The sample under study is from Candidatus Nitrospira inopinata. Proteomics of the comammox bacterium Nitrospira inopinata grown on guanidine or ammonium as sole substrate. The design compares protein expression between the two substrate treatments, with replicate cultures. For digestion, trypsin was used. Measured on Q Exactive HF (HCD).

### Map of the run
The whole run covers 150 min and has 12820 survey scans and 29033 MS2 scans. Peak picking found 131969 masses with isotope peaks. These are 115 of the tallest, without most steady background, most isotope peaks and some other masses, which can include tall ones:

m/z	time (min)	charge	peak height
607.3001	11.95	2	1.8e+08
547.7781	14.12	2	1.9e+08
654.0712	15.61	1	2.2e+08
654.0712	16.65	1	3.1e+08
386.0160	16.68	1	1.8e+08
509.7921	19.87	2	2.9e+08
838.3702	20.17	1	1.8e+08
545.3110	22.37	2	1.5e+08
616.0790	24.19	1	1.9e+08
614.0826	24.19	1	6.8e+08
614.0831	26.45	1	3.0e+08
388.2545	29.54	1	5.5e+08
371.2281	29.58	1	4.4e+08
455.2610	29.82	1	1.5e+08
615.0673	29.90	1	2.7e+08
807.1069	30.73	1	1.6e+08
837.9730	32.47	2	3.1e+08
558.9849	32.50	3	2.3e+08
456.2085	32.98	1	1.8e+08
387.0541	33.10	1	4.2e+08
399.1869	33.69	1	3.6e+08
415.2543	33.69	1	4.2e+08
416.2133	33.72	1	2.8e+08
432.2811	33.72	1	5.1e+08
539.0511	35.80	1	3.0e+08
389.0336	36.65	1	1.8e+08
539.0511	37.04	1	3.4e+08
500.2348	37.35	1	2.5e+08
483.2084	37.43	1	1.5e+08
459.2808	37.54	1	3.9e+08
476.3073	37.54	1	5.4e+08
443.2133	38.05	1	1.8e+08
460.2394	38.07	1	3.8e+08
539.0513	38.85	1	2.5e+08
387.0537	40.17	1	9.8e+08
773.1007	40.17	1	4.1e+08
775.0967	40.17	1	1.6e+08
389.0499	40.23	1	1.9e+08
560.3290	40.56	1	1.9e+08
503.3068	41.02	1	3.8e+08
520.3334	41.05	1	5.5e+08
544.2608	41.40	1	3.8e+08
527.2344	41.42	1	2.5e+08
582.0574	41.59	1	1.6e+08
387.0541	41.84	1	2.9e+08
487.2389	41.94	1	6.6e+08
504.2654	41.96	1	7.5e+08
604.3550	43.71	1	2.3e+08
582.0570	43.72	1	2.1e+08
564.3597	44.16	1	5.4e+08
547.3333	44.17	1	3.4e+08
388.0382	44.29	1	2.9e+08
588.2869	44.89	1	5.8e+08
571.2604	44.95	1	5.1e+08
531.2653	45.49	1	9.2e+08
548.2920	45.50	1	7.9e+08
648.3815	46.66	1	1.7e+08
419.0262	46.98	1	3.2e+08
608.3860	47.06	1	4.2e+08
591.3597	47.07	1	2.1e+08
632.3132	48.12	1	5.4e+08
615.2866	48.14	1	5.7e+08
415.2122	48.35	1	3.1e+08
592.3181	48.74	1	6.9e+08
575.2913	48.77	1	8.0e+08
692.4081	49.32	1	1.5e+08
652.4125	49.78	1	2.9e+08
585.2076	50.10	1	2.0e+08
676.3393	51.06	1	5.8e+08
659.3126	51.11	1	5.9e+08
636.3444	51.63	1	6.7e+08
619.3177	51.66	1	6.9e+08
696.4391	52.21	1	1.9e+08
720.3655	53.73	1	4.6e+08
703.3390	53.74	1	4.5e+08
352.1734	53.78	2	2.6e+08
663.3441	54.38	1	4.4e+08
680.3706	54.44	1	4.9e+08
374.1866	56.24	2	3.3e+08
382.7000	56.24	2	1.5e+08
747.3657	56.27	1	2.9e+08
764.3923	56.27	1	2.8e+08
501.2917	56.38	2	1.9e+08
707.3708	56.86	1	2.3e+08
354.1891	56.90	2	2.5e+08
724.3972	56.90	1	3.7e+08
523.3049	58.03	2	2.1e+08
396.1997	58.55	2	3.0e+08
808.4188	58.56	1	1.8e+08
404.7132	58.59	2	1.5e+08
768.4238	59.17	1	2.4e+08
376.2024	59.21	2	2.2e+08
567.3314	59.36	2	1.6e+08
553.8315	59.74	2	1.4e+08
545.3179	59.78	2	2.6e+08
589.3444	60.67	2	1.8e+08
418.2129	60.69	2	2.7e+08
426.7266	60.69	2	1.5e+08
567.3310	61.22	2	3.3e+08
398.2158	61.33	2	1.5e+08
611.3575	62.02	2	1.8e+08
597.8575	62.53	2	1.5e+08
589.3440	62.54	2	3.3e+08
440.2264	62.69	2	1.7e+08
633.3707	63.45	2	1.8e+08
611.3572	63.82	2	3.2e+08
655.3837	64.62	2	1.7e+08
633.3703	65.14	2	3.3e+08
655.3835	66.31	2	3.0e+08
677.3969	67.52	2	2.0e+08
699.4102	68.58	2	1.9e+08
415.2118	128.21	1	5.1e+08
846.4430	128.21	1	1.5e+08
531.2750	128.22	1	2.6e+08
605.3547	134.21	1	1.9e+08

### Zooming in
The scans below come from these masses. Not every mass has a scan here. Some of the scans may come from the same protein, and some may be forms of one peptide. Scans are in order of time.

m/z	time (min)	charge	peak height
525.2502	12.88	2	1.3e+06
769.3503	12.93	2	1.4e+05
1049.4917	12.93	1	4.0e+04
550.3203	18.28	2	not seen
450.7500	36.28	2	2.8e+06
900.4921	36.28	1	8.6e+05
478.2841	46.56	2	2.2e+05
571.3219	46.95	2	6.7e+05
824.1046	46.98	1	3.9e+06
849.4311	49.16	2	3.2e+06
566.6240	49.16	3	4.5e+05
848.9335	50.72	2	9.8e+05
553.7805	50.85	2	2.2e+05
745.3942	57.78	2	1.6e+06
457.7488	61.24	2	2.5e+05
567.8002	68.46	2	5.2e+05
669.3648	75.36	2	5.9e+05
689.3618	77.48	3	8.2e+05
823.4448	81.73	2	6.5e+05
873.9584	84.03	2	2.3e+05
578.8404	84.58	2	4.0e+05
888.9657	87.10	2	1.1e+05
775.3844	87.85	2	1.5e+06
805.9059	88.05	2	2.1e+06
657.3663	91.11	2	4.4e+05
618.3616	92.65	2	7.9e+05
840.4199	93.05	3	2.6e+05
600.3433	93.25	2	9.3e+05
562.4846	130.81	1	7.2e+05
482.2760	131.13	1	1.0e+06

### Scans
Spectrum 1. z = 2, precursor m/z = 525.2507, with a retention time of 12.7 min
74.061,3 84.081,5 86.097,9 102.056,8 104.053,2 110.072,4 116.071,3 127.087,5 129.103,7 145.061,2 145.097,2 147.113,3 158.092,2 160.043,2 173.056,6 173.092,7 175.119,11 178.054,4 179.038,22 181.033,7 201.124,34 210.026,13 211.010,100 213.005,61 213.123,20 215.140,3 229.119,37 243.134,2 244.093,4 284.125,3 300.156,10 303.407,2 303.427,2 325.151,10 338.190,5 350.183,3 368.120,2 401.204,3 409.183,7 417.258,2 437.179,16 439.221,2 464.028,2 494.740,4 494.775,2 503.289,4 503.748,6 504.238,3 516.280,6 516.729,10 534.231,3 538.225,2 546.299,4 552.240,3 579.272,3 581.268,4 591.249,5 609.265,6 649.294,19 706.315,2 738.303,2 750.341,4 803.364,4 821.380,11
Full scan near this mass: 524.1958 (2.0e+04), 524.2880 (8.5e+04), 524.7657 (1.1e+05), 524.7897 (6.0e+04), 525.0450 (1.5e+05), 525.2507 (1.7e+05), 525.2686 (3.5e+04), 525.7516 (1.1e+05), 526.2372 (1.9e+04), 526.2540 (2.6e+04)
Assignments:
- y1+ +P, 116.071
- y2+ +P, 213.123
- y3+ +H, 350.183
- y5+ +SD, 552.240
- y6+ +P, 649.294
- y6++, 325.151
- y7+ +T, 750.341
- y8+ +A, 821.380
- b2+ +VE, 229.119
- b3+ +A, 300.156
- b4+ +T, 401.204
- y5-H2O+, 534.231
- y8-H2O+, 803.364
- a2+, 201.124
- internal PSDH, 437.179
- imm. T, 74.061
- imm. E, 102.056
- imm. H, 110.072
Proposed peptide: VEATPSDHPP (confidence 0.99)
Protein: Putative fatty acid methyltransferase (NITINOP_2220, A0A0S4KVF1, Candidatus Nitrospira)

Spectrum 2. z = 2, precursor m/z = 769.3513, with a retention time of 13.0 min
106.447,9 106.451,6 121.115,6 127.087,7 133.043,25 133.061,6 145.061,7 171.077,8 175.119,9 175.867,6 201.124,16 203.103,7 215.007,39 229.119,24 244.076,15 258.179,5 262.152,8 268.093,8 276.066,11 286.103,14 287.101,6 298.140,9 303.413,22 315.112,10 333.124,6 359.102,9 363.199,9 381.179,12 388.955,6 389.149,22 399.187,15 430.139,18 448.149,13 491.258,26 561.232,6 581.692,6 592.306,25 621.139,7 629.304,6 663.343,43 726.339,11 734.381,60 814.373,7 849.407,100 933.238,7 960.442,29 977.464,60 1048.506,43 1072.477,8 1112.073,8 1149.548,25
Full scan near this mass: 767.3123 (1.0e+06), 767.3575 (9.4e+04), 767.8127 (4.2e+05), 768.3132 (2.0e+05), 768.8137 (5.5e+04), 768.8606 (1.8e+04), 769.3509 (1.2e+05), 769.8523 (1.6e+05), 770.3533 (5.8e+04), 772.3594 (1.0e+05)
Assignments:
- y1+ +R, 175.119
- y2+ +S, 262.152
- y3+ +T, 363.199
- y5+ +GA, 491.258
- y6+ +T, 592.306
- y7+ +A, 663.343
- y8+ +A, 734.381
- y9+ +N(deam), 849.407
- y10+ +Q, 977.464
- y11+ +A, 1048.506
- y12+ +T, 1149.548
- b2+ +ID, 229.119
- b3+ +C(cam), 389.149
- b5+ +TA, 561.232
- y10-NH3+, 960.442
- a2+, 201.124
- internal DC(cam), 276.066
- internal C(cam)TA-H2O, 315.112
- internal C(cam)TA, 333.124
- internal DC(cam)TA, 448.149
- imm. C(cam), 133.043
Proposed peptide: IDC(cam)TAQN(deam)AATGATSR (confidence 0.99)
Protein: Putative Type IV pilus assembly protein PilX (NITINOP_1154, A0A0S4KNT9, Candidatus Nitrospira)

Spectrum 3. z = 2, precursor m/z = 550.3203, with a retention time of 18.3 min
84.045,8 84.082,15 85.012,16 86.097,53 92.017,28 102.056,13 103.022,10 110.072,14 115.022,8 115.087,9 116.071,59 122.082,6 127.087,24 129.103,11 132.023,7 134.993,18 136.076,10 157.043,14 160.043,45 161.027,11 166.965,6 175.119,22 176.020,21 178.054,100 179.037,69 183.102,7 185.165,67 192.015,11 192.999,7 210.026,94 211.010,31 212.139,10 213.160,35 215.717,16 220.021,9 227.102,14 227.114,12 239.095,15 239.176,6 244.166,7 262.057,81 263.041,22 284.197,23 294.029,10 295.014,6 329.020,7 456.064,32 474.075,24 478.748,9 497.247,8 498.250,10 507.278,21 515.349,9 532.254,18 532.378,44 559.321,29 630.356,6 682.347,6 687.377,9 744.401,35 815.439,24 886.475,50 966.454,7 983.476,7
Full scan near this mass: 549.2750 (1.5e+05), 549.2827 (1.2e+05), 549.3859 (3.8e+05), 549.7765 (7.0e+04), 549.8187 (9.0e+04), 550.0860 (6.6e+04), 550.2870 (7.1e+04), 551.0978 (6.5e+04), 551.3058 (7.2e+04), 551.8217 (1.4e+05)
Assignments:
- y1+ +R, 175.119
- y5+, 559.321
- y6+ +A, 630.356
- y7+ +G, 687.377
- y8+ +G, 744.401
- y9+ +A, 815.439
- y10+ +A, 886.475
- b2+ +LV, 213.160
- b3+ +A, 284.197
- a2+, 185.165
- imm. L/I, 86.097
Proposed peptide: LVAAGGAPVTSR selected as M+1 (confidence 0.99)
Protein: Putative fatty acid methyltransferase (NITINOP_2220, A0A0S4KVF1, Candidatus Nitrospira)

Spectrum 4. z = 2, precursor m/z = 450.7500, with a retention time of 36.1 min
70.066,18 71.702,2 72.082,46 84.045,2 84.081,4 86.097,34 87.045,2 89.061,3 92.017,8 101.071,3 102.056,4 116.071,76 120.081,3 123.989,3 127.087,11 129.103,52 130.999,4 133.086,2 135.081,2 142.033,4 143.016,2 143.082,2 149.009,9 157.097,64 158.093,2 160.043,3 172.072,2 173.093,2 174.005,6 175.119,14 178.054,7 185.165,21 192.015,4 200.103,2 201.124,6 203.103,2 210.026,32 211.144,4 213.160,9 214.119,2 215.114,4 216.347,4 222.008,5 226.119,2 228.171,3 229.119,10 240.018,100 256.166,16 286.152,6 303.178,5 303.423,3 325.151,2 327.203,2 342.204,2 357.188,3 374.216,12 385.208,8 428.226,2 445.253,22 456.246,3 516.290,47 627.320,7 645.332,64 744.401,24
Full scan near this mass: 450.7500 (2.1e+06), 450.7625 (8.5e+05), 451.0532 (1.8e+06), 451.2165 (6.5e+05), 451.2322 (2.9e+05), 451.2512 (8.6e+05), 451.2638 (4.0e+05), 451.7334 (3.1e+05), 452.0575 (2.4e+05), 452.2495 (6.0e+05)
Assignments:
- y1+ +R, 175.119
- y2+ +Q, 303.178
- y3+ +A, 374.216
- y4+ +A, 445.253
- y5+ +A, 516.290
- y6+ +E, 645.332
- y7+ +V, 744.401
- b1+ +(carb)-L, 157.097
- b2+ +V, 256.166
- b3+ +E, 385.208
- b4+ +A, 456.246
- y1-NH3+, 158.093
- y2-NH3+, 286.152
- y3-NH3+, 357.188
- y4-NH3+, 428.226
- y6-H2O+, 627.320
- a1+, 129.103
- a2+, 228.171
- internal AA, 143.082
- internal AQ, 200.103
- internal VE-CO, 201.124
- internal AAA, 214.119
- internal VE, 229.119
- imm. V, 72.082
- imm. E-H2O, 84.045
- imm. L/I, 86.097
- imm. Q, 101.071
- imm. E, 102.056
Proposed peptide: (carb)-LVEAAAQR (confidence 0.90)
Protein: Transketolase (tktA, A0A0S4KS21, Candidatus Nitrospira)

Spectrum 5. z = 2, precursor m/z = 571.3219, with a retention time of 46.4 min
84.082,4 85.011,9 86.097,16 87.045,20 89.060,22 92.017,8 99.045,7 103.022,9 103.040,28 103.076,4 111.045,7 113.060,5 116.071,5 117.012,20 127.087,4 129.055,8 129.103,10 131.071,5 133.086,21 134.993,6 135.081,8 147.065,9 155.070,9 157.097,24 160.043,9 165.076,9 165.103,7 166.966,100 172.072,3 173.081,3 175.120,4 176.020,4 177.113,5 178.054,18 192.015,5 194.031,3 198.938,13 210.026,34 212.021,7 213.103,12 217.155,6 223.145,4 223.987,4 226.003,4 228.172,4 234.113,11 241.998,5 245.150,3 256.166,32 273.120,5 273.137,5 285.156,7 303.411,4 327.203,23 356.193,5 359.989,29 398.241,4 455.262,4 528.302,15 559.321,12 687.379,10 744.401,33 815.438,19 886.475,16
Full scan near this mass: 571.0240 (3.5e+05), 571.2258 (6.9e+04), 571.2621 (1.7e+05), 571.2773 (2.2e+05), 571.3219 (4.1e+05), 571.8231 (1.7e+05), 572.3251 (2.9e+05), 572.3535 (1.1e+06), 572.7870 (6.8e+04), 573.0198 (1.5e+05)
Assignments:
- y1+ +R, 175.120
- y5+, 559.321
- y7+ +GA, 687.379
- y8+ +G, 744.401
- y9+ +A, 815.438
- y10+ +A, 886.475
- b1+ +(carb)-L, 157.097
- b2+ +V, 256.166
- b3+ +A, 327.203
- b4+ +A, 398.241
- b5+ +G, 455.262
- a1+, 129.103
- a2+, 228.172
- imm. L/I, 86.097
Proposed peptide: (carb)-LVAAGGAPVTSR (confidence 0.90)
Protein: Putative fatty acid methyltransferase (NITINOP_2220, A0A0S4KVF1, Candidatus Nitrospira)

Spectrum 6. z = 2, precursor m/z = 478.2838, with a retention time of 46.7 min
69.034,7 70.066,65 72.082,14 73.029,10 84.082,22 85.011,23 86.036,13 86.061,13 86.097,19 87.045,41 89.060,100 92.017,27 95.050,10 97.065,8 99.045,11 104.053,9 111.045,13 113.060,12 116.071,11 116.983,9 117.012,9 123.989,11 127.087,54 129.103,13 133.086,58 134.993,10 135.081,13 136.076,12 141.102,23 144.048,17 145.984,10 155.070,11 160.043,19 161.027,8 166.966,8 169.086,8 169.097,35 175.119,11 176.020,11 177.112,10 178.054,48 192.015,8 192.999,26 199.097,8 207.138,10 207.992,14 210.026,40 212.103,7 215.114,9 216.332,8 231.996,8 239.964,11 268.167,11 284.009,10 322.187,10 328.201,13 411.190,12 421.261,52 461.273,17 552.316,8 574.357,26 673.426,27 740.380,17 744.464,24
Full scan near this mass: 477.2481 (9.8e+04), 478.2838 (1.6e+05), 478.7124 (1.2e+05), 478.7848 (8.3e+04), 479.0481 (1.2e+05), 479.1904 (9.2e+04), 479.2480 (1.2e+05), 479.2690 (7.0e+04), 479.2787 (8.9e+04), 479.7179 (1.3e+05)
Assignments:
- y5+, 461.273
- y6+ +I, 574.357
- y7+ +V, 673.426
- y8+ +A, 744.464
- y9++ +P, 421.261
- b2+ +(carb)-AP, 212.103
- y1-H2O+, 129.103
- internal PAV, 268.167
- imm. P, 70.066
- imm. V, 72.082
- imm. K-NH3, 84.082
- imm. L/I, 86.097
Proposed peptide: (carb)-APAVITGGVK (confidence 0.90)
Protein: Polymer-forming cytoskeletal protein (NITINOP_0899, A0A0S4KW76, Candidatus Nitrospira)

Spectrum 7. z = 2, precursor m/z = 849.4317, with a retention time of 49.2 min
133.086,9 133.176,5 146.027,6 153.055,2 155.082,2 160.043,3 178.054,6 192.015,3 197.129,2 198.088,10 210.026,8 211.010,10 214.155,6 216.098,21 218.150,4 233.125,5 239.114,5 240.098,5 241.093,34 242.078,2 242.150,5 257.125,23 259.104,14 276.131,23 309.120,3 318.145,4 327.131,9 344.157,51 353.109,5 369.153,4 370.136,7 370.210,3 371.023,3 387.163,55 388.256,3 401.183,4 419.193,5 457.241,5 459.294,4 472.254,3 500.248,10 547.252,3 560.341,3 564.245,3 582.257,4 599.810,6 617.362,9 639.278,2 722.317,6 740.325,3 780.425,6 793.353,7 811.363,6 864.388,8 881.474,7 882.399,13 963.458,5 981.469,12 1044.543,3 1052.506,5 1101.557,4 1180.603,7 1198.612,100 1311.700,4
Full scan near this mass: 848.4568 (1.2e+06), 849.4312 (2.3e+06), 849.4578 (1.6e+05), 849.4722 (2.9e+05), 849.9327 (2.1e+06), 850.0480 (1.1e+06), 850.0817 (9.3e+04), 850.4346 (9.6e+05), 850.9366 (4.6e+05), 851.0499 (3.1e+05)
Assignments:
- y2+ +AK, 218.150
- y4+ +AV, 388.256
- y5+ +A, 459.294
- y6+ +T, 560.341
- y7+ +G, 617.362
- y8+ +Y, 780.425
- y9+ +T, 881.474
- y10+ +Y, 1044.543
- y11+ +G, 1101.557
- y12+ +P, 1198.612
- y12++, 599.810
- y13+ +I, 1311.700
- b2+ +(carb)-SQ, 259.104
- b3+ +Q, 387.163
- b4+ +I, 500.248
- y12-H2O+, 1180.603
- b2-H2O+, 241.093
- b2-NH3+, 242.078
- b3-H2O+, 369.153
- b3-NH3+, 370.136
- a4+, 472.254
- internal PG, 155.082
- internal QI-CO, 214.155
- internal QI, 242.150
- internal QQ, 257.125
- internal PGY, 318.145
- internal QQI, 370.210
- internal PGYT, 419.193
- internal PGYTY, 582.257
- internal PGYTYG, 639.278
Proposed peptide: (carb)-SQQIPGYTYGTAAVAK (confidence 0.90)
Protein: Protogloblin ApPgb (NITINOP_1476, A0A0S4KPT6, Candidatus Nitrospira)

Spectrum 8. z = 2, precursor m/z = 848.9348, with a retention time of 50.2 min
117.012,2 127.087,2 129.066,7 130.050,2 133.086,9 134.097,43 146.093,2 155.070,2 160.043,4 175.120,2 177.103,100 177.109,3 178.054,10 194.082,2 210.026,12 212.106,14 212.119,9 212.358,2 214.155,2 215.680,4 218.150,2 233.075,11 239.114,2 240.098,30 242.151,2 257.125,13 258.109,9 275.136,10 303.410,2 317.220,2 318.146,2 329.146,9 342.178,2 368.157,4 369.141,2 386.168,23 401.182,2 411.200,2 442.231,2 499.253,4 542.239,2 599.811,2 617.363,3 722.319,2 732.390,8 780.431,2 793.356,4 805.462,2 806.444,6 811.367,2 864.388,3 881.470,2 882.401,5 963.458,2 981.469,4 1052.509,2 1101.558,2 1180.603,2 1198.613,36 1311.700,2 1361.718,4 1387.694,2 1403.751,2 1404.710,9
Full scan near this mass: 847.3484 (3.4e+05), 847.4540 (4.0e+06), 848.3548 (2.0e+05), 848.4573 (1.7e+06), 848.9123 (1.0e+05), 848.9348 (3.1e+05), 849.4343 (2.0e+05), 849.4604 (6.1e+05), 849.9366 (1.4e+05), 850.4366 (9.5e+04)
Relative to scan 7, this peptide measures about 0.99 Da lighter. The peaks in common include that scan's y2+, y7+, y8+, y9+, y11+, y12+, y12++ and y13+. Moved by the same mass: that scan's b2+ to 258.109, b3+ to 386.168, b4+ to 499.253.
Assignments:
- y2+ +AK, 218.150
- y3+ +V, 317.220
- y7+, 617.363
- y8+ +Y, 780.431
- y9+ +T, 881.470
- y11+ +GY, 1101.558
- y12+ +P, 1198.613
- y12++, 599.811
- y13+ +I, 1311.700
- b1+ +(ac)-S, 130.050
- b2+ +Q, 258.109
- b3+ +Q, 386.168
- b4+ +I, 499.253
- y12-H2O+, 1180.603
- b2-H2O+, 240.098
- b3-H2O+, 368.157
- b3-NH3+, 369.141
- internal AAV, 242.151
- internal PGY, 318.146
Proposed peptide: (ac)-SQQIPGYTYGTAAVAK (confidence 0.99)
Protein: Protogloblin ApPgb (NITINOP_1476, A0A0S4KPT6, Candidatus Nitrospira)

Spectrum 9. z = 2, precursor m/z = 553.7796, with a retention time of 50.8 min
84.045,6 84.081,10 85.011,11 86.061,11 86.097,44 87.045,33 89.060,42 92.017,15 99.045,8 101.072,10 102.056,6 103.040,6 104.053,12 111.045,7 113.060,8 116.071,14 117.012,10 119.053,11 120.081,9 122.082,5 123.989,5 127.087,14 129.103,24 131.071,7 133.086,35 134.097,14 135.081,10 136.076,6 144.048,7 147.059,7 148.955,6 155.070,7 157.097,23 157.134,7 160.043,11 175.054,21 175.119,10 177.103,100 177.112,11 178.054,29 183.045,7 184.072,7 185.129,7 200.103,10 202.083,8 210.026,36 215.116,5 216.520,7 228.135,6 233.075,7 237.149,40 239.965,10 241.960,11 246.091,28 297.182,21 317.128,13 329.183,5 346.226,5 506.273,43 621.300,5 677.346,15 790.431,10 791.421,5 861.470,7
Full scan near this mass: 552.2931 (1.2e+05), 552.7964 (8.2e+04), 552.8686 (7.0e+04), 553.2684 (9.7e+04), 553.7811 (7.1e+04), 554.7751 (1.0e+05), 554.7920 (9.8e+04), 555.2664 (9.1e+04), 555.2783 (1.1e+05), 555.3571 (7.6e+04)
Assignments:
- y6+, 677.346
- y7+ +I, 790.431
- y8+ +A, 861.470
- b1+ +(carb)-M, 175.054
- b2+ +A, 246.091
- b3+ +A, 317.128
- y1-H2O+, 129.103
- a1+, 147.059
- imm. E-H2O, 84.045
- imm. K-NH3, 84.081
- imm. L/I, 86.097
- imm. E, 102.056
- imm. M, 104.053
Proposed peptide: (carb)-MAAISESNIK (confidence 0.40)
Protein: Transketolase (tktA, A0A0S4KS21, Candidatus Nitrospira), if the peptide is right

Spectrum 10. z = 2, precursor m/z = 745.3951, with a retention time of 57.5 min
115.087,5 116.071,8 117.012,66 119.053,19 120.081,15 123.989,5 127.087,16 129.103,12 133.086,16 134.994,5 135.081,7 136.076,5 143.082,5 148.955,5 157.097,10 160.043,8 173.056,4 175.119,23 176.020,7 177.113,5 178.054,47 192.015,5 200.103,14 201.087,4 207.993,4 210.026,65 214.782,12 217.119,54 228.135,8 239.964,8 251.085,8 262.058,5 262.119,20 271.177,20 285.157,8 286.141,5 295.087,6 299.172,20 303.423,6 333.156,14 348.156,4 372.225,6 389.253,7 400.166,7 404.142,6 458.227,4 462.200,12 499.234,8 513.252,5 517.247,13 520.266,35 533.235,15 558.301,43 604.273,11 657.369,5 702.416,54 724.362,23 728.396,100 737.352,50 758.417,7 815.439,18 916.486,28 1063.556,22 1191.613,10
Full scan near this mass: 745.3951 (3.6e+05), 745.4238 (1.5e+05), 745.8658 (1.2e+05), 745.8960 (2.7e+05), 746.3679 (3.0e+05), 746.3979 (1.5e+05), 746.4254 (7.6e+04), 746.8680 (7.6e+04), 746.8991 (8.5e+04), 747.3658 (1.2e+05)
Assignments:
- y1+ +R, 175.119
- y6+, 558.301
- y7+ +V, 657.369
- y8+ +T, 758.417
- y9+ +G, 815.439
- y10+ +T, 916.486
- y11+ +F, 1063.556
- y12+ +Q, 1191.613
- b1+ +(carb)-V, 143.082
- b2+ +G, 200.103
- b3+ +V, 299.172
- a1+, 115.087
- a3+, 271.177
- internal GVQ, 285.157
- imm. F, 120.081
Proposed peptide: (carb)-VGVQFTGTVPGGATR (confidence 0.85)
Protein: Uncharacterized protein (NITINOP_1487, A0A0S4KTJ8, Candidatus Nitrospira)

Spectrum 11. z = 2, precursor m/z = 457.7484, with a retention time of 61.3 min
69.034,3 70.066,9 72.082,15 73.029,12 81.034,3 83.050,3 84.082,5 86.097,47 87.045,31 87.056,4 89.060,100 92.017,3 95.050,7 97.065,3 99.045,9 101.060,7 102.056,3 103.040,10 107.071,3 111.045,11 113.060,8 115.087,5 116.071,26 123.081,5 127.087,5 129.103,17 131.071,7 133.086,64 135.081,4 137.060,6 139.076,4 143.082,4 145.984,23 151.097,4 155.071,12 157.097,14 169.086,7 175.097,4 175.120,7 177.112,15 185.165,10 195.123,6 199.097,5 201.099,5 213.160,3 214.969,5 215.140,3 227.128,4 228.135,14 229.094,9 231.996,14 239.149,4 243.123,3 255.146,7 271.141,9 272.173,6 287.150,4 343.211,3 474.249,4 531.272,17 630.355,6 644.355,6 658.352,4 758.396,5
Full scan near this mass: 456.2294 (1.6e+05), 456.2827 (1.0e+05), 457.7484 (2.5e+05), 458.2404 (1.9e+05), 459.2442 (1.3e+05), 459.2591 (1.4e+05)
Assignments:
- y1+ +R, 175.120
- y2+ +P, 272.173
- y3+ +A, 343.211
- y4+ +M, 474.249
- y5+ +G, 531.272
- y6+ +L, 644.355
- y7+ +N, 758.396
- b1+ +(carb)-L, 157.097
- b2+ +N, 271.141
- y2-NH3+, 255.146
- a1+, 129.103
- imm. P, 70.066
- imm. L/I, 86.097
- imm. N, 87.056
Proposed peptide: (carb)-LNLGMAPR (confidence 0.75)
Protein: Putative fatty acid methyltransferase (NITINOP_2220, A0A0S4KVF1, Candidatus Nitrospira), if the peptide is right

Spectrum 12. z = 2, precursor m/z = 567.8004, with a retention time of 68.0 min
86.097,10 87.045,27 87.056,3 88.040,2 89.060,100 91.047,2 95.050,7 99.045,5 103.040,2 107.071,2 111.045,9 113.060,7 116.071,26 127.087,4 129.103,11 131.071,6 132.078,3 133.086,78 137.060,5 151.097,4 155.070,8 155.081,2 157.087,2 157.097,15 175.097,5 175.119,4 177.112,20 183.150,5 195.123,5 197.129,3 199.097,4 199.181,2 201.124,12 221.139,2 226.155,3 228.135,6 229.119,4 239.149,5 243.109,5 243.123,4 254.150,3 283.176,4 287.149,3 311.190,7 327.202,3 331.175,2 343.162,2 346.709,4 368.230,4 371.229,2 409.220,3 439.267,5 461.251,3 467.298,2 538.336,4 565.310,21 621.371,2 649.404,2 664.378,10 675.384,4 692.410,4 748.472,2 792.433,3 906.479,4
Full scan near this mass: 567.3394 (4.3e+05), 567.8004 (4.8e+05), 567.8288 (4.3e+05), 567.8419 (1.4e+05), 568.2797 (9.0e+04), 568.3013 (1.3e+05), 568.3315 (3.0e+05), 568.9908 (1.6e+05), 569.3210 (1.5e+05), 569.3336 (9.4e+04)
Assignments:
- y1+ +R, 175.119
- y3+ +YA, 409.220
- y5+ +GV, 565.310
- y6+ +V, 664.378
- y7+ +Q, 792.433
- y8+ +N, 906.479
- b2+ +DL, 229.119
- b3+ +N, 343.162
- a1+, 88.040
- a2+, 201.124
- imm. L/I, 86.097
- imm. N, 87.056
Proposed peptide: DLNQVGVYAR (confidence 0.90)
Protein: 4-hydroxy-tetrahydrodipicolinate reductase (dapB, A0A0S4KP47, Candidatus Nitrospira)

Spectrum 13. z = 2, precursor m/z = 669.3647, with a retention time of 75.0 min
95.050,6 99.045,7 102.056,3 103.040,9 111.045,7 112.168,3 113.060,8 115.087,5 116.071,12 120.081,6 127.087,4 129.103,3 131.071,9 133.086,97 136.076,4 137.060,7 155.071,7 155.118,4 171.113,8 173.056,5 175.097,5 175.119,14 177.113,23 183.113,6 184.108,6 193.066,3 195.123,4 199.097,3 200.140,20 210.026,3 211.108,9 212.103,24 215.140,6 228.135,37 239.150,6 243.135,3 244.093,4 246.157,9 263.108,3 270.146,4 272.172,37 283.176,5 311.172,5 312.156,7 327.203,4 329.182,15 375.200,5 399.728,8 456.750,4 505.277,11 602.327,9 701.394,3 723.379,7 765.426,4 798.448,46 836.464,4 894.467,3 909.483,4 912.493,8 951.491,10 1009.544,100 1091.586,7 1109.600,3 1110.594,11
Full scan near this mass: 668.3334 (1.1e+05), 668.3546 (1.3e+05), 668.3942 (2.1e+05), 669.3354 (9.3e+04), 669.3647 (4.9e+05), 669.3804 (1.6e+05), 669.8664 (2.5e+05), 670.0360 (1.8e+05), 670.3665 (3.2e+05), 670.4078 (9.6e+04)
Assignments:
- y1+ +R, 175.119
- y2+ +A, 246.157
- y3+ +E, 375.200
- y5+ +NI, 602.327
- y6+ +V, 701.394
- y7+ +P, 798.448
- y7++, 399.728
- y8+ +N, 912.493
- y8++, 456.750
- y9+ +P, 1009.544
- y9++, 505.277
- y10+ +T, 1110.594
- b2+ +NL, 228.135
- b3+ +T, 329.182
- b2-NH3+, 211.108
- b3-H2O+, 311.172
- b3-NH3+, 312.156
- a2+, 200.140
- internal PN-CO, 184.108
- internal PN, 212.103
- internal LT, 215.140
- internal IE, 243.135
- internal VNI, 327.203
- imm. E, 102.056
Proposed peptide: NLTPNPVNIEAR (confidence 0.99)
Protein: Uncharacterized protein (NITINOP_1487, A0A0S4KTJ8, Candidatus Nitrospira)

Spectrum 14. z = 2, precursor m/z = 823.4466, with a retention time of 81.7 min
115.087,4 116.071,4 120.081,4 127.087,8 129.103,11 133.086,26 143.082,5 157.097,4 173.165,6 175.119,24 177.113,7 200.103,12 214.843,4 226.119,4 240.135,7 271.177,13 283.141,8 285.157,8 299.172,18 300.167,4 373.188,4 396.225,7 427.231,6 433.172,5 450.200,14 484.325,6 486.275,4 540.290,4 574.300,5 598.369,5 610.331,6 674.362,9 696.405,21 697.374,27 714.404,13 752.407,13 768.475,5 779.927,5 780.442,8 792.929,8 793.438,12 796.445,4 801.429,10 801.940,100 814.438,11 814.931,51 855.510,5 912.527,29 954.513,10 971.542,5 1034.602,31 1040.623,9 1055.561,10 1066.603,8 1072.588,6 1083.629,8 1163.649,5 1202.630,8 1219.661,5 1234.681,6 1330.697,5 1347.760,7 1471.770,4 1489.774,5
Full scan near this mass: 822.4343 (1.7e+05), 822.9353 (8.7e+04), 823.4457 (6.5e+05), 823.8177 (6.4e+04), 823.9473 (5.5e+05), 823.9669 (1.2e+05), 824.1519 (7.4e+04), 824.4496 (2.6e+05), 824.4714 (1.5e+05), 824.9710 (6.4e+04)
Against scan 10, this peptide measures about 156.10 Da heavier. The peaks in common include scan 10's b1+, b2+, b3+ and y1+. Moved by the same mass: scan 10's y6+ to 714.404 (y7+ here), y9+ to 971.542 (y10+ here), y10+ to 1072.588 (y11+ here), y11+ to 1219.661 (y12+ here).
Assignments:
- y1+ +R, 175.119
- y7+, 714.404
- y10+ +GTV, 971.542
- y10++, 486.275
- y11+ +T, 1072.588
- y12+ +F, 1219.661
- y12++, 610.331
- y13++ +Q, 674.362
- y15++ +GV, 752.407
- b1+ +(carb)-V, 143.082
- b2+ +G, 200.103
- b3+ +V, 299.172
- b4+ +Q, 427.231
- b5+ +F, 574.300
- b15+, 1471.770
- y7-NH3+, 697.374
- y8-NH3+, 796.445
- y10-NH3+, 954.513
- y11-NH3+, 1055.561
- y12-NH3+, 1202.630
- y13-NH3+, 1330.697
- a1+, 115.087
- a3+, 271.177
- prec-H2O++, 814.438
- prec-NH3++, 814.931
- internal PGGA, 283.141
- internal GVQ, 285.157
- internal PGGATR, 540.290
- imm. F, 120.081
Proposed peptide: (carb)-VGVQFTGTVPGGATRR (confidence 0.90)
Protein: Uncharacterized protein (NITINOP_1487, A0A0S4KTJ8, Candidatus Nitrospira)

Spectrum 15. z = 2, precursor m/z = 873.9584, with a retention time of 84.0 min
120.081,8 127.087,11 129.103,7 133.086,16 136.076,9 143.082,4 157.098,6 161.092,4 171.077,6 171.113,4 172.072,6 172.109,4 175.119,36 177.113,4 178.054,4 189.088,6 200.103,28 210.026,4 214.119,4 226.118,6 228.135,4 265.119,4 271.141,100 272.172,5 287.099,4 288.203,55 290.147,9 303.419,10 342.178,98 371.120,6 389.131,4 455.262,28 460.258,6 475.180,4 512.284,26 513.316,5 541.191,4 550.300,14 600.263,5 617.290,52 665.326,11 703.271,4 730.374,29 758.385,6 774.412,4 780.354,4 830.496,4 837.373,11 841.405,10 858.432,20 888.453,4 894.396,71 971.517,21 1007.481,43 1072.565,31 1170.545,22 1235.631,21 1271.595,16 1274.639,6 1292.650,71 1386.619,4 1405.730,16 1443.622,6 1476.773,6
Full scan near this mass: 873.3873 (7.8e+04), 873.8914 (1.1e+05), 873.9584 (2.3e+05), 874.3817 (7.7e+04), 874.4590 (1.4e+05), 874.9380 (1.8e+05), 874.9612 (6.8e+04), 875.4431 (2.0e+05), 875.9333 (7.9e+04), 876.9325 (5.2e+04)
Assignments:
- y1+ +R, 175.119
- y2+ +D, 290.147
- y5+ +PTE, 617.290
- y6+ +L, 730.374
- y7+ +Q, 858.432
- y8+ +L, 971.517
- y9+ +T, 1072.565
- y10+ +Y, 1235.631
- y11+ +G, 1292.650
- y12+ +L, 1405.730
- y13+ +A, 1476.773
- y14++ +A, 774.412
- b2+ +(carb)-GV, 200.103
- b3+ +A, 271.141
- b4+ +A, 342.178
- b5+ +L, 455.262
- b6+ +G, 512.284
- y5-NH3+, 600.263
- y7-NH3+, 841.405
- y11-H2O+, 1274.639
- b8-H2O+, 758.385
- a2+, 172.109
- internal AA, 143.082
- internal VA, 171.113
- internal YT, 265.119
- imm. Y, 136.076
Proposed peptide: (carb)-GVAALGYTLQLPTEDR (confidence 0.90)
Protein: ATP-dependent zinc metalloprotease FtsH (ftsH, A0A0S4KPD8, Candidatus Nitrospira)

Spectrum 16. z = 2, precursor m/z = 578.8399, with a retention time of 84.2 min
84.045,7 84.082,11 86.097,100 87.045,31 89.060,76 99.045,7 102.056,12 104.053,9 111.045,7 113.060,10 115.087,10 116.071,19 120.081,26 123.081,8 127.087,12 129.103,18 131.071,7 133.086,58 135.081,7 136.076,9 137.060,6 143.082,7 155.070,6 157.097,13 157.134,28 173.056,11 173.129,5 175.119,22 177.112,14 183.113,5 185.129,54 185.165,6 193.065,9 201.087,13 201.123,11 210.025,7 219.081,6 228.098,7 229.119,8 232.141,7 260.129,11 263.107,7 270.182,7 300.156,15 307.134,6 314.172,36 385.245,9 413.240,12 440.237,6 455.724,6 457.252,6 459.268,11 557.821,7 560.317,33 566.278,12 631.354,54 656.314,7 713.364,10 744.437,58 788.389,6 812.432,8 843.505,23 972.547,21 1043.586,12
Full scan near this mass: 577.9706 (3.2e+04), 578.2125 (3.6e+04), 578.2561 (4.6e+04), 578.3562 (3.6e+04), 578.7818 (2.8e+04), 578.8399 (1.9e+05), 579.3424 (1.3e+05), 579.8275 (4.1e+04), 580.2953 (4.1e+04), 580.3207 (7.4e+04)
Assignments:
- y1+ +R, 175.119
- y4+ +AVN, 459.268
- y5+ +T, 560.317
- y6+ +A, 631.354
- y7+ +L, 744.437
- y8+ +V, 843.505
- y9+ +E, 972.547
- y10+ +A, 1043.586
- b2+ +IA, 185.129
- b3+ +E, 314.172
- b4+ +V, 413.240
- a2+, 157.134
- a4+, 385.245
- internal AE, 201.087
- internal EV-CO, 201.123
- internal EV, 229.119
- internal AEV, 300.156
- imm. E-H2O, 84.045
- imm. L/I, 86.097
- imm. E, 102.056
Proposed peptide: IAEVLATAVNR (confidence 0.99)
Protein: 4-hydroxy-tetrahydrodipicolinate reductase (dapB, A0A0S4KP47, Candidatus Nitrospira)

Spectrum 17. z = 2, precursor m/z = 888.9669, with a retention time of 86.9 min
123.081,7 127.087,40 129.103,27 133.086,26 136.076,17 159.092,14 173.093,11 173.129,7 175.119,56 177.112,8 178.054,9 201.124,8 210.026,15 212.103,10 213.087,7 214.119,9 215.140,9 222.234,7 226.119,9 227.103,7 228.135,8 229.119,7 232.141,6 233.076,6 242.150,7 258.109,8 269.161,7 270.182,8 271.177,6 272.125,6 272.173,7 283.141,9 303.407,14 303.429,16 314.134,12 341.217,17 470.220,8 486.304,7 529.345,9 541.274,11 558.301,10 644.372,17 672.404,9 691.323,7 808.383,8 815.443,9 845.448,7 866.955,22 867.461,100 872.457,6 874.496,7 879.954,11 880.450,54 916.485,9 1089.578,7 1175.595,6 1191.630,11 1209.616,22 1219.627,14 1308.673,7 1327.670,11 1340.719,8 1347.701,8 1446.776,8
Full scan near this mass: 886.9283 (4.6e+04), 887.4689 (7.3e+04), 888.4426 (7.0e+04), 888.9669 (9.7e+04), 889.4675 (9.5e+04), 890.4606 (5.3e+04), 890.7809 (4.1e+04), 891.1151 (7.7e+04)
Assignments:
- y1+ +R, 175.119
- y6+, 558.301
- y9+ +GTV, 815.443
- y10+ +T, 916.485
- y12+ +QF, 1191.630
- y14+ +GV, 1347.701
- y15+ +V, 1446.776
- b11+, 1219.627
- y6-NH3+, 541.274
- b2-NH3+, 314.134
- b4-NH3+, 470.220
- prec-H2O++, 879.954
- prec-NH3++, 880.450
- internal PGG, 212.103
- internal PGGA, 283.141
Proposed peptide: (carb)-MRVGVQFTGTVPGGATR (confidence 0.35)
Protein: Uncharacterized protein (NITINOP_1487, A0A0S4KTJ8, Candidatus Nitrospira), if the peptide is right

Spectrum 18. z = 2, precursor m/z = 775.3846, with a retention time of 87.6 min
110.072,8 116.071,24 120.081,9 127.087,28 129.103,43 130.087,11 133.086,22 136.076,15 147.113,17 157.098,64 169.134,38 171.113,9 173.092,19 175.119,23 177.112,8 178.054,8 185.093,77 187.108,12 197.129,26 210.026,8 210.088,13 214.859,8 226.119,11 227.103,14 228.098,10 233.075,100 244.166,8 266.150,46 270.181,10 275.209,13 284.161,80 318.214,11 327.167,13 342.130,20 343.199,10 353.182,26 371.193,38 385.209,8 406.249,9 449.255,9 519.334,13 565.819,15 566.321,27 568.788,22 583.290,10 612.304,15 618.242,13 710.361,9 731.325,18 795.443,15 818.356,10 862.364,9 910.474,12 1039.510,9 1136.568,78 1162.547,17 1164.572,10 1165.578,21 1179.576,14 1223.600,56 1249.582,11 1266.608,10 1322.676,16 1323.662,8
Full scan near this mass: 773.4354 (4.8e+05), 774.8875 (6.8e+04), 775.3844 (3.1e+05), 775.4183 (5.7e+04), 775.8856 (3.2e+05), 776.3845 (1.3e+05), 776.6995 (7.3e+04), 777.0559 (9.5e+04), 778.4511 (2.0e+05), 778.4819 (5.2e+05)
Assignments:
- y1+ +K, 147.113
- y2+ +K, 275.209
- y3+ +M, 406.249
- y4+ +L, 519.334
- y6+ +FE, 795.443
- y7+ +D, 910.474
- y8+ +E, 1039.510
- y9+ +P, 1136.568
- y9++, 568.788
- y10+ +S, 1223.600
- y10++, 612.304
- y11+ +V, 1322.676
- y12++ +P, 710.361
- b2+ +(carb)-SP, 228.098
- b3+ +V, 327.167
- y1-H2O+, 129.103
- y1-NH3+, 130.087
- b2-H2O+, 210.088
- internal PVS-H2O, 266.150
- internal PVS, 284.161
- internal PED, 342.130
- internal PEDFE, 618.242
- internal PEDFEL, 731.325
- imm. F, 120.081
Proposed peptide: (carb)-SPVSPEDFELMKK (confidence 0.90)
Protein: Protogloblin ApPgb (NITINOP_1476, A0A0S4KPT6, Candidatus Nitrospira)

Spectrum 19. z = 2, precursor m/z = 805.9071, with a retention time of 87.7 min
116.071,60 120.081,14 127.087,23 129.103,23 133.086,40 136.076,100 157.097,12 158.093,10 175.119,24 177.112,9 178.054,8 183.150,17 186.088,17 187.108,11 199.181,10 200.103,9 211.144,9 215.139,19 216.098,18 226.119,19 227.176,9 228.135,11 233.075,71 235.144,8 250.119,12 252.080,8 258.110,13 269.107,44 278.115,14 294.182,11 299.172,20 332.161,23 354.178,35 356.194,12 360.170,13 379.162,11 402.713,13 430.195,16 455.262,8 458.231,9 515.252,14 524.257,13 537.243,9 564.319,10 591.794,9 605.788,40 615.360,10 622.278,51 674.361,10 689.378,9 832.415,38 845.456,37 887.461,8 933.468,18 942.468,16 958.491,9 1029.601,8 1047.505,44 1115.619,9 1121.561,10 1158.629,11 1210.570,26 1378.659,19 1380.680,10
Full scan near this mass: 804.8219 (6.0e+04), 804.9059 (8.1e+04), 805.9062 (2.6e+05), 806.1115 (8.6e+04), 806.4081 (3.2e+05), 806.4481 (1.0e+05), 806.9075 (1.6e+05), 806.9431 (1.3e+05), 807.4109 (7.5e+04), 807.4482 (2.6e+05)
Assignments:
- y1+ +P, 116.071
- y2+ +V, 215.139
- b2+ +MH, 269.107
- b5+ +PQQ, 622.278
- b7+ +PI, 832.415
- b8+ +T, 933.468
- b9+ +N, 1047.505
- b9++, 524.257
- b10+ +Y, 1210.570
- b10++, 605.788
- b8-H2O++, 458.231
- b9-H2O++, 515.252
- b12-H2O+, 1378.659
- internal PQQ, 354.178
- internal TNY, 379.162
- internal PQQPI, 564.319
- imm. Y, 136.076
Proposed peptide: MHPQQPITNYVSVP (confidence 0.99)
Protein: Glyoxalase/Bleomycin resistance-like N-terminal domain-containing protein (NITINOP_1534, A0A0S4KT75, Candidatus Nitrospira)

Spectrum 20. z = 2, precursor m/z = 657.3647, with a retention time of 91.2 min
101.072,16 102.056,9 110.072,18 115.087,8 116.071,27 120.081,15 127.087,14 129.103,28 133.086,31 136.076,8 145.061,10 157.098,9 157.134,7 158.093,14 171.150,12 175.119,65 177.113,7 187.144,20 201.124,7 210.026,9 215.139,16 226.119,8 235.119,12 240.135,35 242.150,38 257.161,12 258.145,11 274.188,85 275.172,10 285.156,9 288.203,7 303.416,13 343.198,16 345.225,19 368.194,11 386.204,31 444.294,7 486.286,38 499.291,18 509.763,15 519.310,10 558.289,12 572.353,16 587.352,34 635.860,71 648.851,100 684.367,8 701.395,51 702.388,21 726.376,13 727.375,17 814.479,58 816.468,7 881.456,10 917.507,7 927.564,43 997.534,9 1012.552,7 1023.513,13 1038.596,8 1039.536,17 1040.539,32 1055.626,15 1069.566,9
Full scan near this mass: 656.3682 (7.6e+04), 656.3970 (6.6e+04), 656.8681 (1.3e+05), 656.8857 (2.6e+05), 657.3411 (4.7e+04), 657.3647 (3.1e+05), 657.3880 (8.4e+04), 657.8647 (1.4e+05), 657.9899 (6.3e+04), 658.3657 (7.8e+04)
Assignments:
- y1+ +R, 175.119
- y2+ +V, 274.188
- y5+ +ALE, 587.352
- y8++ +RLD, 486.286
- b6+, 727.375
- b9+ +ALE, 1040.539
- y1-NH3+, 158.093
- y2-NH3+, 257.161
- y3-NH3+, 386.204
- y4-NH3+, 499.291
- y6-H2O+, 684.367
- y9-NH3+, 1069.566
- b9-NH3+, 1023.513
- prec-NH3++, 648.851
- imm. E, 102.056
Proposed peptide: (carb)-ALDRLDALEVR (confidence 0.85)
Protein: Putative Cell division protein ZapB (NITINOP_1396, A0A0S4KPK6, Candidatus Nitrospira)

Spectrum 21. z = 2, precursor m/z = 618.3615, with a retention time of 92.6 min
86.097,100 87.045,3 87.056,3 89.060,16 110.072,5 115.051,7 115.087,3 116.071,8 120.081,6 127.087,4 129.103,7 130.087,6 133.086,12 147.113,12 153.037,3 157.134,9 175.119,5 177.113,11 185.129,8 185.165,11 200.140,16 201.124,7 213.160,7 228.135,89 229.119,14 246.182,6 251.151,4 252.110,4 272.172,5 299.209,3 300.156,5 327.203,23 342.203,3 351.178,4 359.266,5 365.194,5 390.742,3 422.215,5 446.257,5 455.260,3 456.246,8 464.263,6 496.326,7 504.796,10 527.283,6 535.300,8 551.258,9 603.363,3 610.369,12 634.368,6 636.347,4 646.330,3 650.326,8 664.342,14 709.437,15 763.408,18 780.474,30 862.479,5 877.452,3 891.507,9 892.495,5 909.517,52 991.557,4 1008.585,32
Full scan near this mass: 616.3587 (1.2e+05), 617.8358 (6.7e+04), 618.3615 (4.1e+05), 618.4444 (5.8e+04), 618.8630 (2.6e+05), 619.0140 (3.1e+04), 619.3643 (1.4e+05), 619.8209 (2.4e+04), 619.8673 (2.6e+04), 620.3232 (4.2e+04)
Assignments:
- y1+ +K, 147.113
- y2+ +V, 246.182
- y3+ +I, 359.266
- y4+ +H, 496.326
- y5+ +N, 610.369
- y6+ +V, 709.437
- y7+ +A, 780.474
- y7++, 390.742
- y8+ +E, 909.517
- y8++, 455.260
- y9+ +V, 1008.585
- y9++, 504.796
- b1+ +(carb)-A, 115.051
- b2+ +I, 228.135
- b3+ +V, 327.203
- b4+ +E, 456.246
- b5+ +A, 527.283
- b8+ +VNH, 877.452
- y1-H2O+, 129.103
- y1-NH3+, 130.087
- y8-H2O+, 891.507
- y8-NH3+, 892.495
- y8-H2O++, 446.257
- y9-NH3+, 991.557
- a1+, 87.056
- a2+, 200.140
- a3+, 299.209
- internal IV-CO, 185.165
- internal VE-CO, 201.124
- internal IV, 213.160
- internal VE, 229.119
- internal HI, 251.151
- internal NH, 252.110
- internal VEA, 300.156
- internal IVE, 342.203
- internal VNH, 351.178
- internal NHI, 365.194
- internal AVNH, 422.215
- internal VNHI, 464.263
- imm. L/I, 86.097
- imm. H, 110.072
Proposed peptide: (carb)-AIVEAVNHIVK (confidence 0.85)
Protein: Transketolase (tktA, A0A0S4KS21, Candidatus Nitrospira)

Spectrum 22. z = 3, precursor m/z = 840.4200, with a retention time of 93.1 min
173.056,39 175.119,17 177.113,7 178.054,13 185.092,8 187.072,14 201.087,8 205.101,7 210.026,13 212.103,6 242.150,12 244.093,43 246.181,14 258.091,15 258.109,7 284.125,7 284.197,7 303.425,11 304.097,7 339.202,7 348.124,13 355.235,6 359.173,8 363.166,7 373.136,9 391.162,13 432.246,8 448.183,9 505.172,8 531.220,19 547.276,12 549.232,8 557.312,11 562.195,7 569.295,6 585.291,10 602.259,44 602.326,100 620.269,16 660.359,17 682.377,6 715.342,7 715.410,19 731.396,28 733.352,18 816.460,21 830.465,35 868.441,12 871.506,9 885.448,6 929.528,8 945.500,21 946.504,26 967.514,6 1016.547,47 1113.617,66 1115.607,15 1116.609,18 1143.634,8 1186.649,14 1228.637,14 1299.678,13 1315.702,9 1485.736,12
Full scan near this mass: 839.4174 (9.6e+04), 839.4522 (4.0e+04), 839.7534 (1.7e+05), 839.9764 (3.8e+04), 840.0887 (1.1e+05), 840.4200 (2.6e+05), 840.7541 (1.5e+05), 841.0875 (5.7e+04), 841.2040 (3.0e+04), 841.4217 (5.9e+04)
Assignments:
- y2+ +VK, 246.181
- y4+ +AD, 432.246
- y5+ +D, 547.276
- y6+ +L, 660.359
- y7+ +A, 731.396
- y8+ +V, 830.465
- y9+ +V, 929.528
- y11+ +PS, 1113.617
- y11++, 557.312
- y12+ +D, 1228.637
- y13+ +A, 1299.678
- y15+ +GE, 1485.736
- b1+ +(carb)-E, 173.056
- b2+ +A, 244.093
- b3+ +F, 391.162
- b4+ +G, 448.183
- b5+ +T, 549.232
- b6+ +A, 620.269
- b7+ +L, 733.352
- b5-H2O+, 531.220
- b6-H2O+, 602.259
- b7-H2O+, 715.342
- b9-H2O+, 885.448
- a3+, 363.166
- internal PS, 185.092
- internal GE, 187.072
- internal EA, 201.087
- internal GEA, 258.109
- internal ADP, 284.125
- internal ALV, 284.197
- internal ALVA, 355.235
- internal VAMG, 359.173
- internal GEAD, 373.136
Proposed peptide: (carb)-EAFGTALVAMGEADPSVVALDADVK (confidence 0.90)
Protein: Transketolase (tktA, A0A0S4KS21, Candidatus Nitrospira)

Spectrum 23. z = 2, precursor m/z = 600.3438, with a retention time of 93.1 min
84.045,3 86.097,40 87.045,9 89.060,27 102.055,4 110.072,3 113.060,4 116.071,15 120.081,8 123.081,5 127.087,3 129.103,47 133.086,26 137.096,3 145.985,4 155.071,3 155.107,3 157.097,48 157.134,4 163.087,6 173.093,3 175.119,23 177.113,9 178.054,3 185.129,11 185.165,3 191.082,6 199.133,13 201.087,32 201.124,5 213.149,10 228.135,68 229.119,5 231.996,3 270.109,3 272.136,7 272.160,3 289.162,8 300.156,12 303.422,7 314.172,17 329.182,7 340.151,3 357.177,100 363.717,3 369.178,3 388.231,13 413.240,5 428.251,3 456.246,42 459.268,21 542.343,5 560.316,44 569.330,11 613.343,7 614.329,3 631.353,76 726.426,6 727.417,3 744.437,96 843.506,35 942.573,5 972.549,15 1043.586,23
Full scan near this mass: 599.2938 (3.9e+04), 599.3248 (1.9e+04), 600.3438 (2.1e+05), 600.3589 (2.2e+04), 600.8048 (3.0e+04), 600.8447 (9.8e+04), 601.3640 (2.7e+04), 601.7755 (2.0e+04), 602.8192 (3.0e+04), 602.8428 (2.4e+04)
Relative to scan 16, the neutral mass is about 43.01 Da heavier. Recurring here: scan 16's y1+, y4+, y5+, y6+, y7+, y8+, y9+ and y10+. Moved by the same mass: scan 16's b2+ to 228.135, b3+ to 357.177, b4+ to 456.246.
Assignments:
- y1+ +R, 175.119
- y2+ +N, 289.162
- y3+ +V, 388.231
- y4+ +A, 459.268
- y5+ +T, 560.316
- y6+ +A, 631.353
- y7+ +L, 744.437
- y8+ +V, 843.506
- y9+ +E, 972.549
- y10+ +A, 1043.586
- b1+ +(carb)-I, 157.097
- b2+ +A, 228.135
- b3+ +E, 357.177
- b4+ +V, 456.246
- b5+ +L, 569.330
- y2-NH3+, 272.136
- y6-H2O+, 613.343
- y6-NH3+, 614.329
- y7-H2O+, 726.426
- y7-NH3+, 727.417
- y7-H2O++, 363.717
- a1+, 129.103
- a3+, 329.182
- a4+, 428.251
- internal LA-CO, 157.134
- internal AT, 173.093
- internal LA, 185.129
- internal AE, 201.087
- internal EV-CO, 201.124
- internal EV, 229.119
- internal TAV, 272.160
- internal AEV, 300.156
- internal AEVL, 413.240
- imm. E-H2O, 84.045
- imm. L/I, 86.097
- imm. E, 102.055
Proposed peptide: (carb)-IAEVLATAVNR (confidence 0.90)
Protein: 4-hydroxy-tetrahydrodipicolinate reductase (dapB, A0A0S4KP47, Candidatus Nitrospira)

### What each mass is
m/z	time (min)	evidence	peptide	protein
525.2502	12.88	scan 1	VEATPSDHPP	Putative fatty acid methyltransferase (A0A0S4KVF1)
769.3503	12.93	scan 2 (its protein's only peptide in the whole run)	IDC(cam)TAQN(deam)AATGATSR	Putative Type IV pilus assembly protein PilX (A0A0S4KNT9) (rests on one peptide)
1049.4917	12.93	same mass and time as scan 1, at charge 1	VEATPSDHPP	Putative fatty acid methyltransferase (A0A0S4KVF1)
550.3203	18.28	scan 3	LVAAGGAPVTSR selected as M+1	Putative fatty acid methyltransferase (A0A0S4KVF1)
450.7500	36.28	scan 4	(carb)-LVEAAAQR	tktA
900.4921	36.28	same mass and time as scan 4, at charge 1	(carb)-LVEAAAQR	tktA
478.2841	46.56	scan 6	(carb)-APAVITGGVK	Polymer-forming cytoskeletal protein (A0A0S4KW76)
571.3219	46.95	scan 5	(carb)-LVAAGGAPVTSR	Putative fatty acid methyltransferase (A0A0S4KVF1)
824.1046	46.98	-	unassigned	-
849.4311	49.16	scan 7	(carb)-SQQIPGYTYGTAAVAK	Protogloblin ApPgb (A0A0S4KPT6)
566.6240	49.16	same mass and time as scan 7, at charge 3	(carb)-SQQIPGYTYGTAAVAK	Protogloblin ApPgb (A0A0S4KPT6)
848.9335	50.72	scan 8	(ac)-SQQIPGYTYGTAAVAK	Protogloblin ApPgb (A0A0S4KPT6)
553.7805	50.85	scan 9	(carb)-MAAISESNIK (only a guess)	tktA, if the peptide is right
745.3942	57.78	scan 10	(carb)-VGVQFTGTVPGGATR	Uncharacterized protein (A0A0S4KTJ8)
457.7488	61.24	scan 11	(carb)-LNLGMAPR (uncertain)	Putative fatty acid methyltransferase (A0A0S4KVF1), if the peptide is right
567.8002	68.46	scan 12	DLNQVGVYAR	dapB
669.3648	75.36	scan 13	NLTPNPVNIEAR	Uncharacterized protein (A0A0S4KTJ8)
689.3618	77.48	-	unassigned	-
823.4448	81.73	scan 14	(carb)-VGVQFTGTVPGGATRR	Uncharacterized protein (A0A0S4KTJ8)
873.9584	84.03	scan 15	(carb)-GVAALGYTLQLPTEDR	ftsH
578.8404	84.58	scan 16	IAEVLATAVNR	dapB
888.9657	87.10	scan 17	(carb)-MRVGVQFTGTVPGGATR (only a guess)	Uncharacterized protein (A0A0S4KTJ8), if the peptide is right
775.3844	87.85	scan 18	(carb)-SPVSPEDFELMKK	Protogloblin ApPgb (A0A0S4KPT6)
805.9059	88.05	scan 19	MHPQQPITNYVSVP	Glyoxalase/Bleomycin resistance-like N-terminal domain-containing protein (A0A0S4KT75)
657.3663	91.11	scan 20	(carb)-ALDRLDALEVR	Putative Cell division protein ZapB (A0A0S4KPK6)
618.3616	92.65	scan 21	(carb)-AIVEAVNHIVK	tktA
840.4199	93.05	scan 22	(carb)-EAFGTALVAMGEADPSVVALDADVK	tktA
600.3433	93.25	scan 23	(carb)-IAEVLATAVNR	dapB
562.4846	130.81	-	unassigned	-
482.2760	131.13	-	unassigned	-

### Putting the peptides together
- Scans 1, 3 and 5: 2 peptides of Putative fatty acid methyltransferase (NITINOP_2220, A0A0S4KVF1, Candidatus Nitrospira). These scans cover residues 102-123 of its 420 residues. Scan 11 may belong here too.
- Scans 4, 21 and 22: 3 peptides of Transketolase (tktA, A0A0S4KS21, Candidatus Nitrospira). These scans cover residues 321-345, 458-465 and 611-621 of its 621 residues. Scan 9 may belong here too.
- Scans 7, 8 and 18: 2 peptides of Protogloblin ApPgb (NITINOP_1476, A0A0S4KPT6, Candidatus Nitrospira). These scans cover residues 2-30 of its 197 residues.
- Scans 10, 13 and 14: 3 peptides of Uncharacterized protein (NITINOP_1487, A0A0S4KTJ8, Candidatus Nitrospira). These scans cover residues 3-18 and 69-80 of its 85 residues. Scan 17 may belong here too.
- Scans 12, 16 and 23: 2 peptides of 4-hydroxy-tetrahydrodipicolinate reductase (dapB, A0A0S4KP47, Candidatus Nitrospira). These scans cover residues 170-190 of its 267 residues.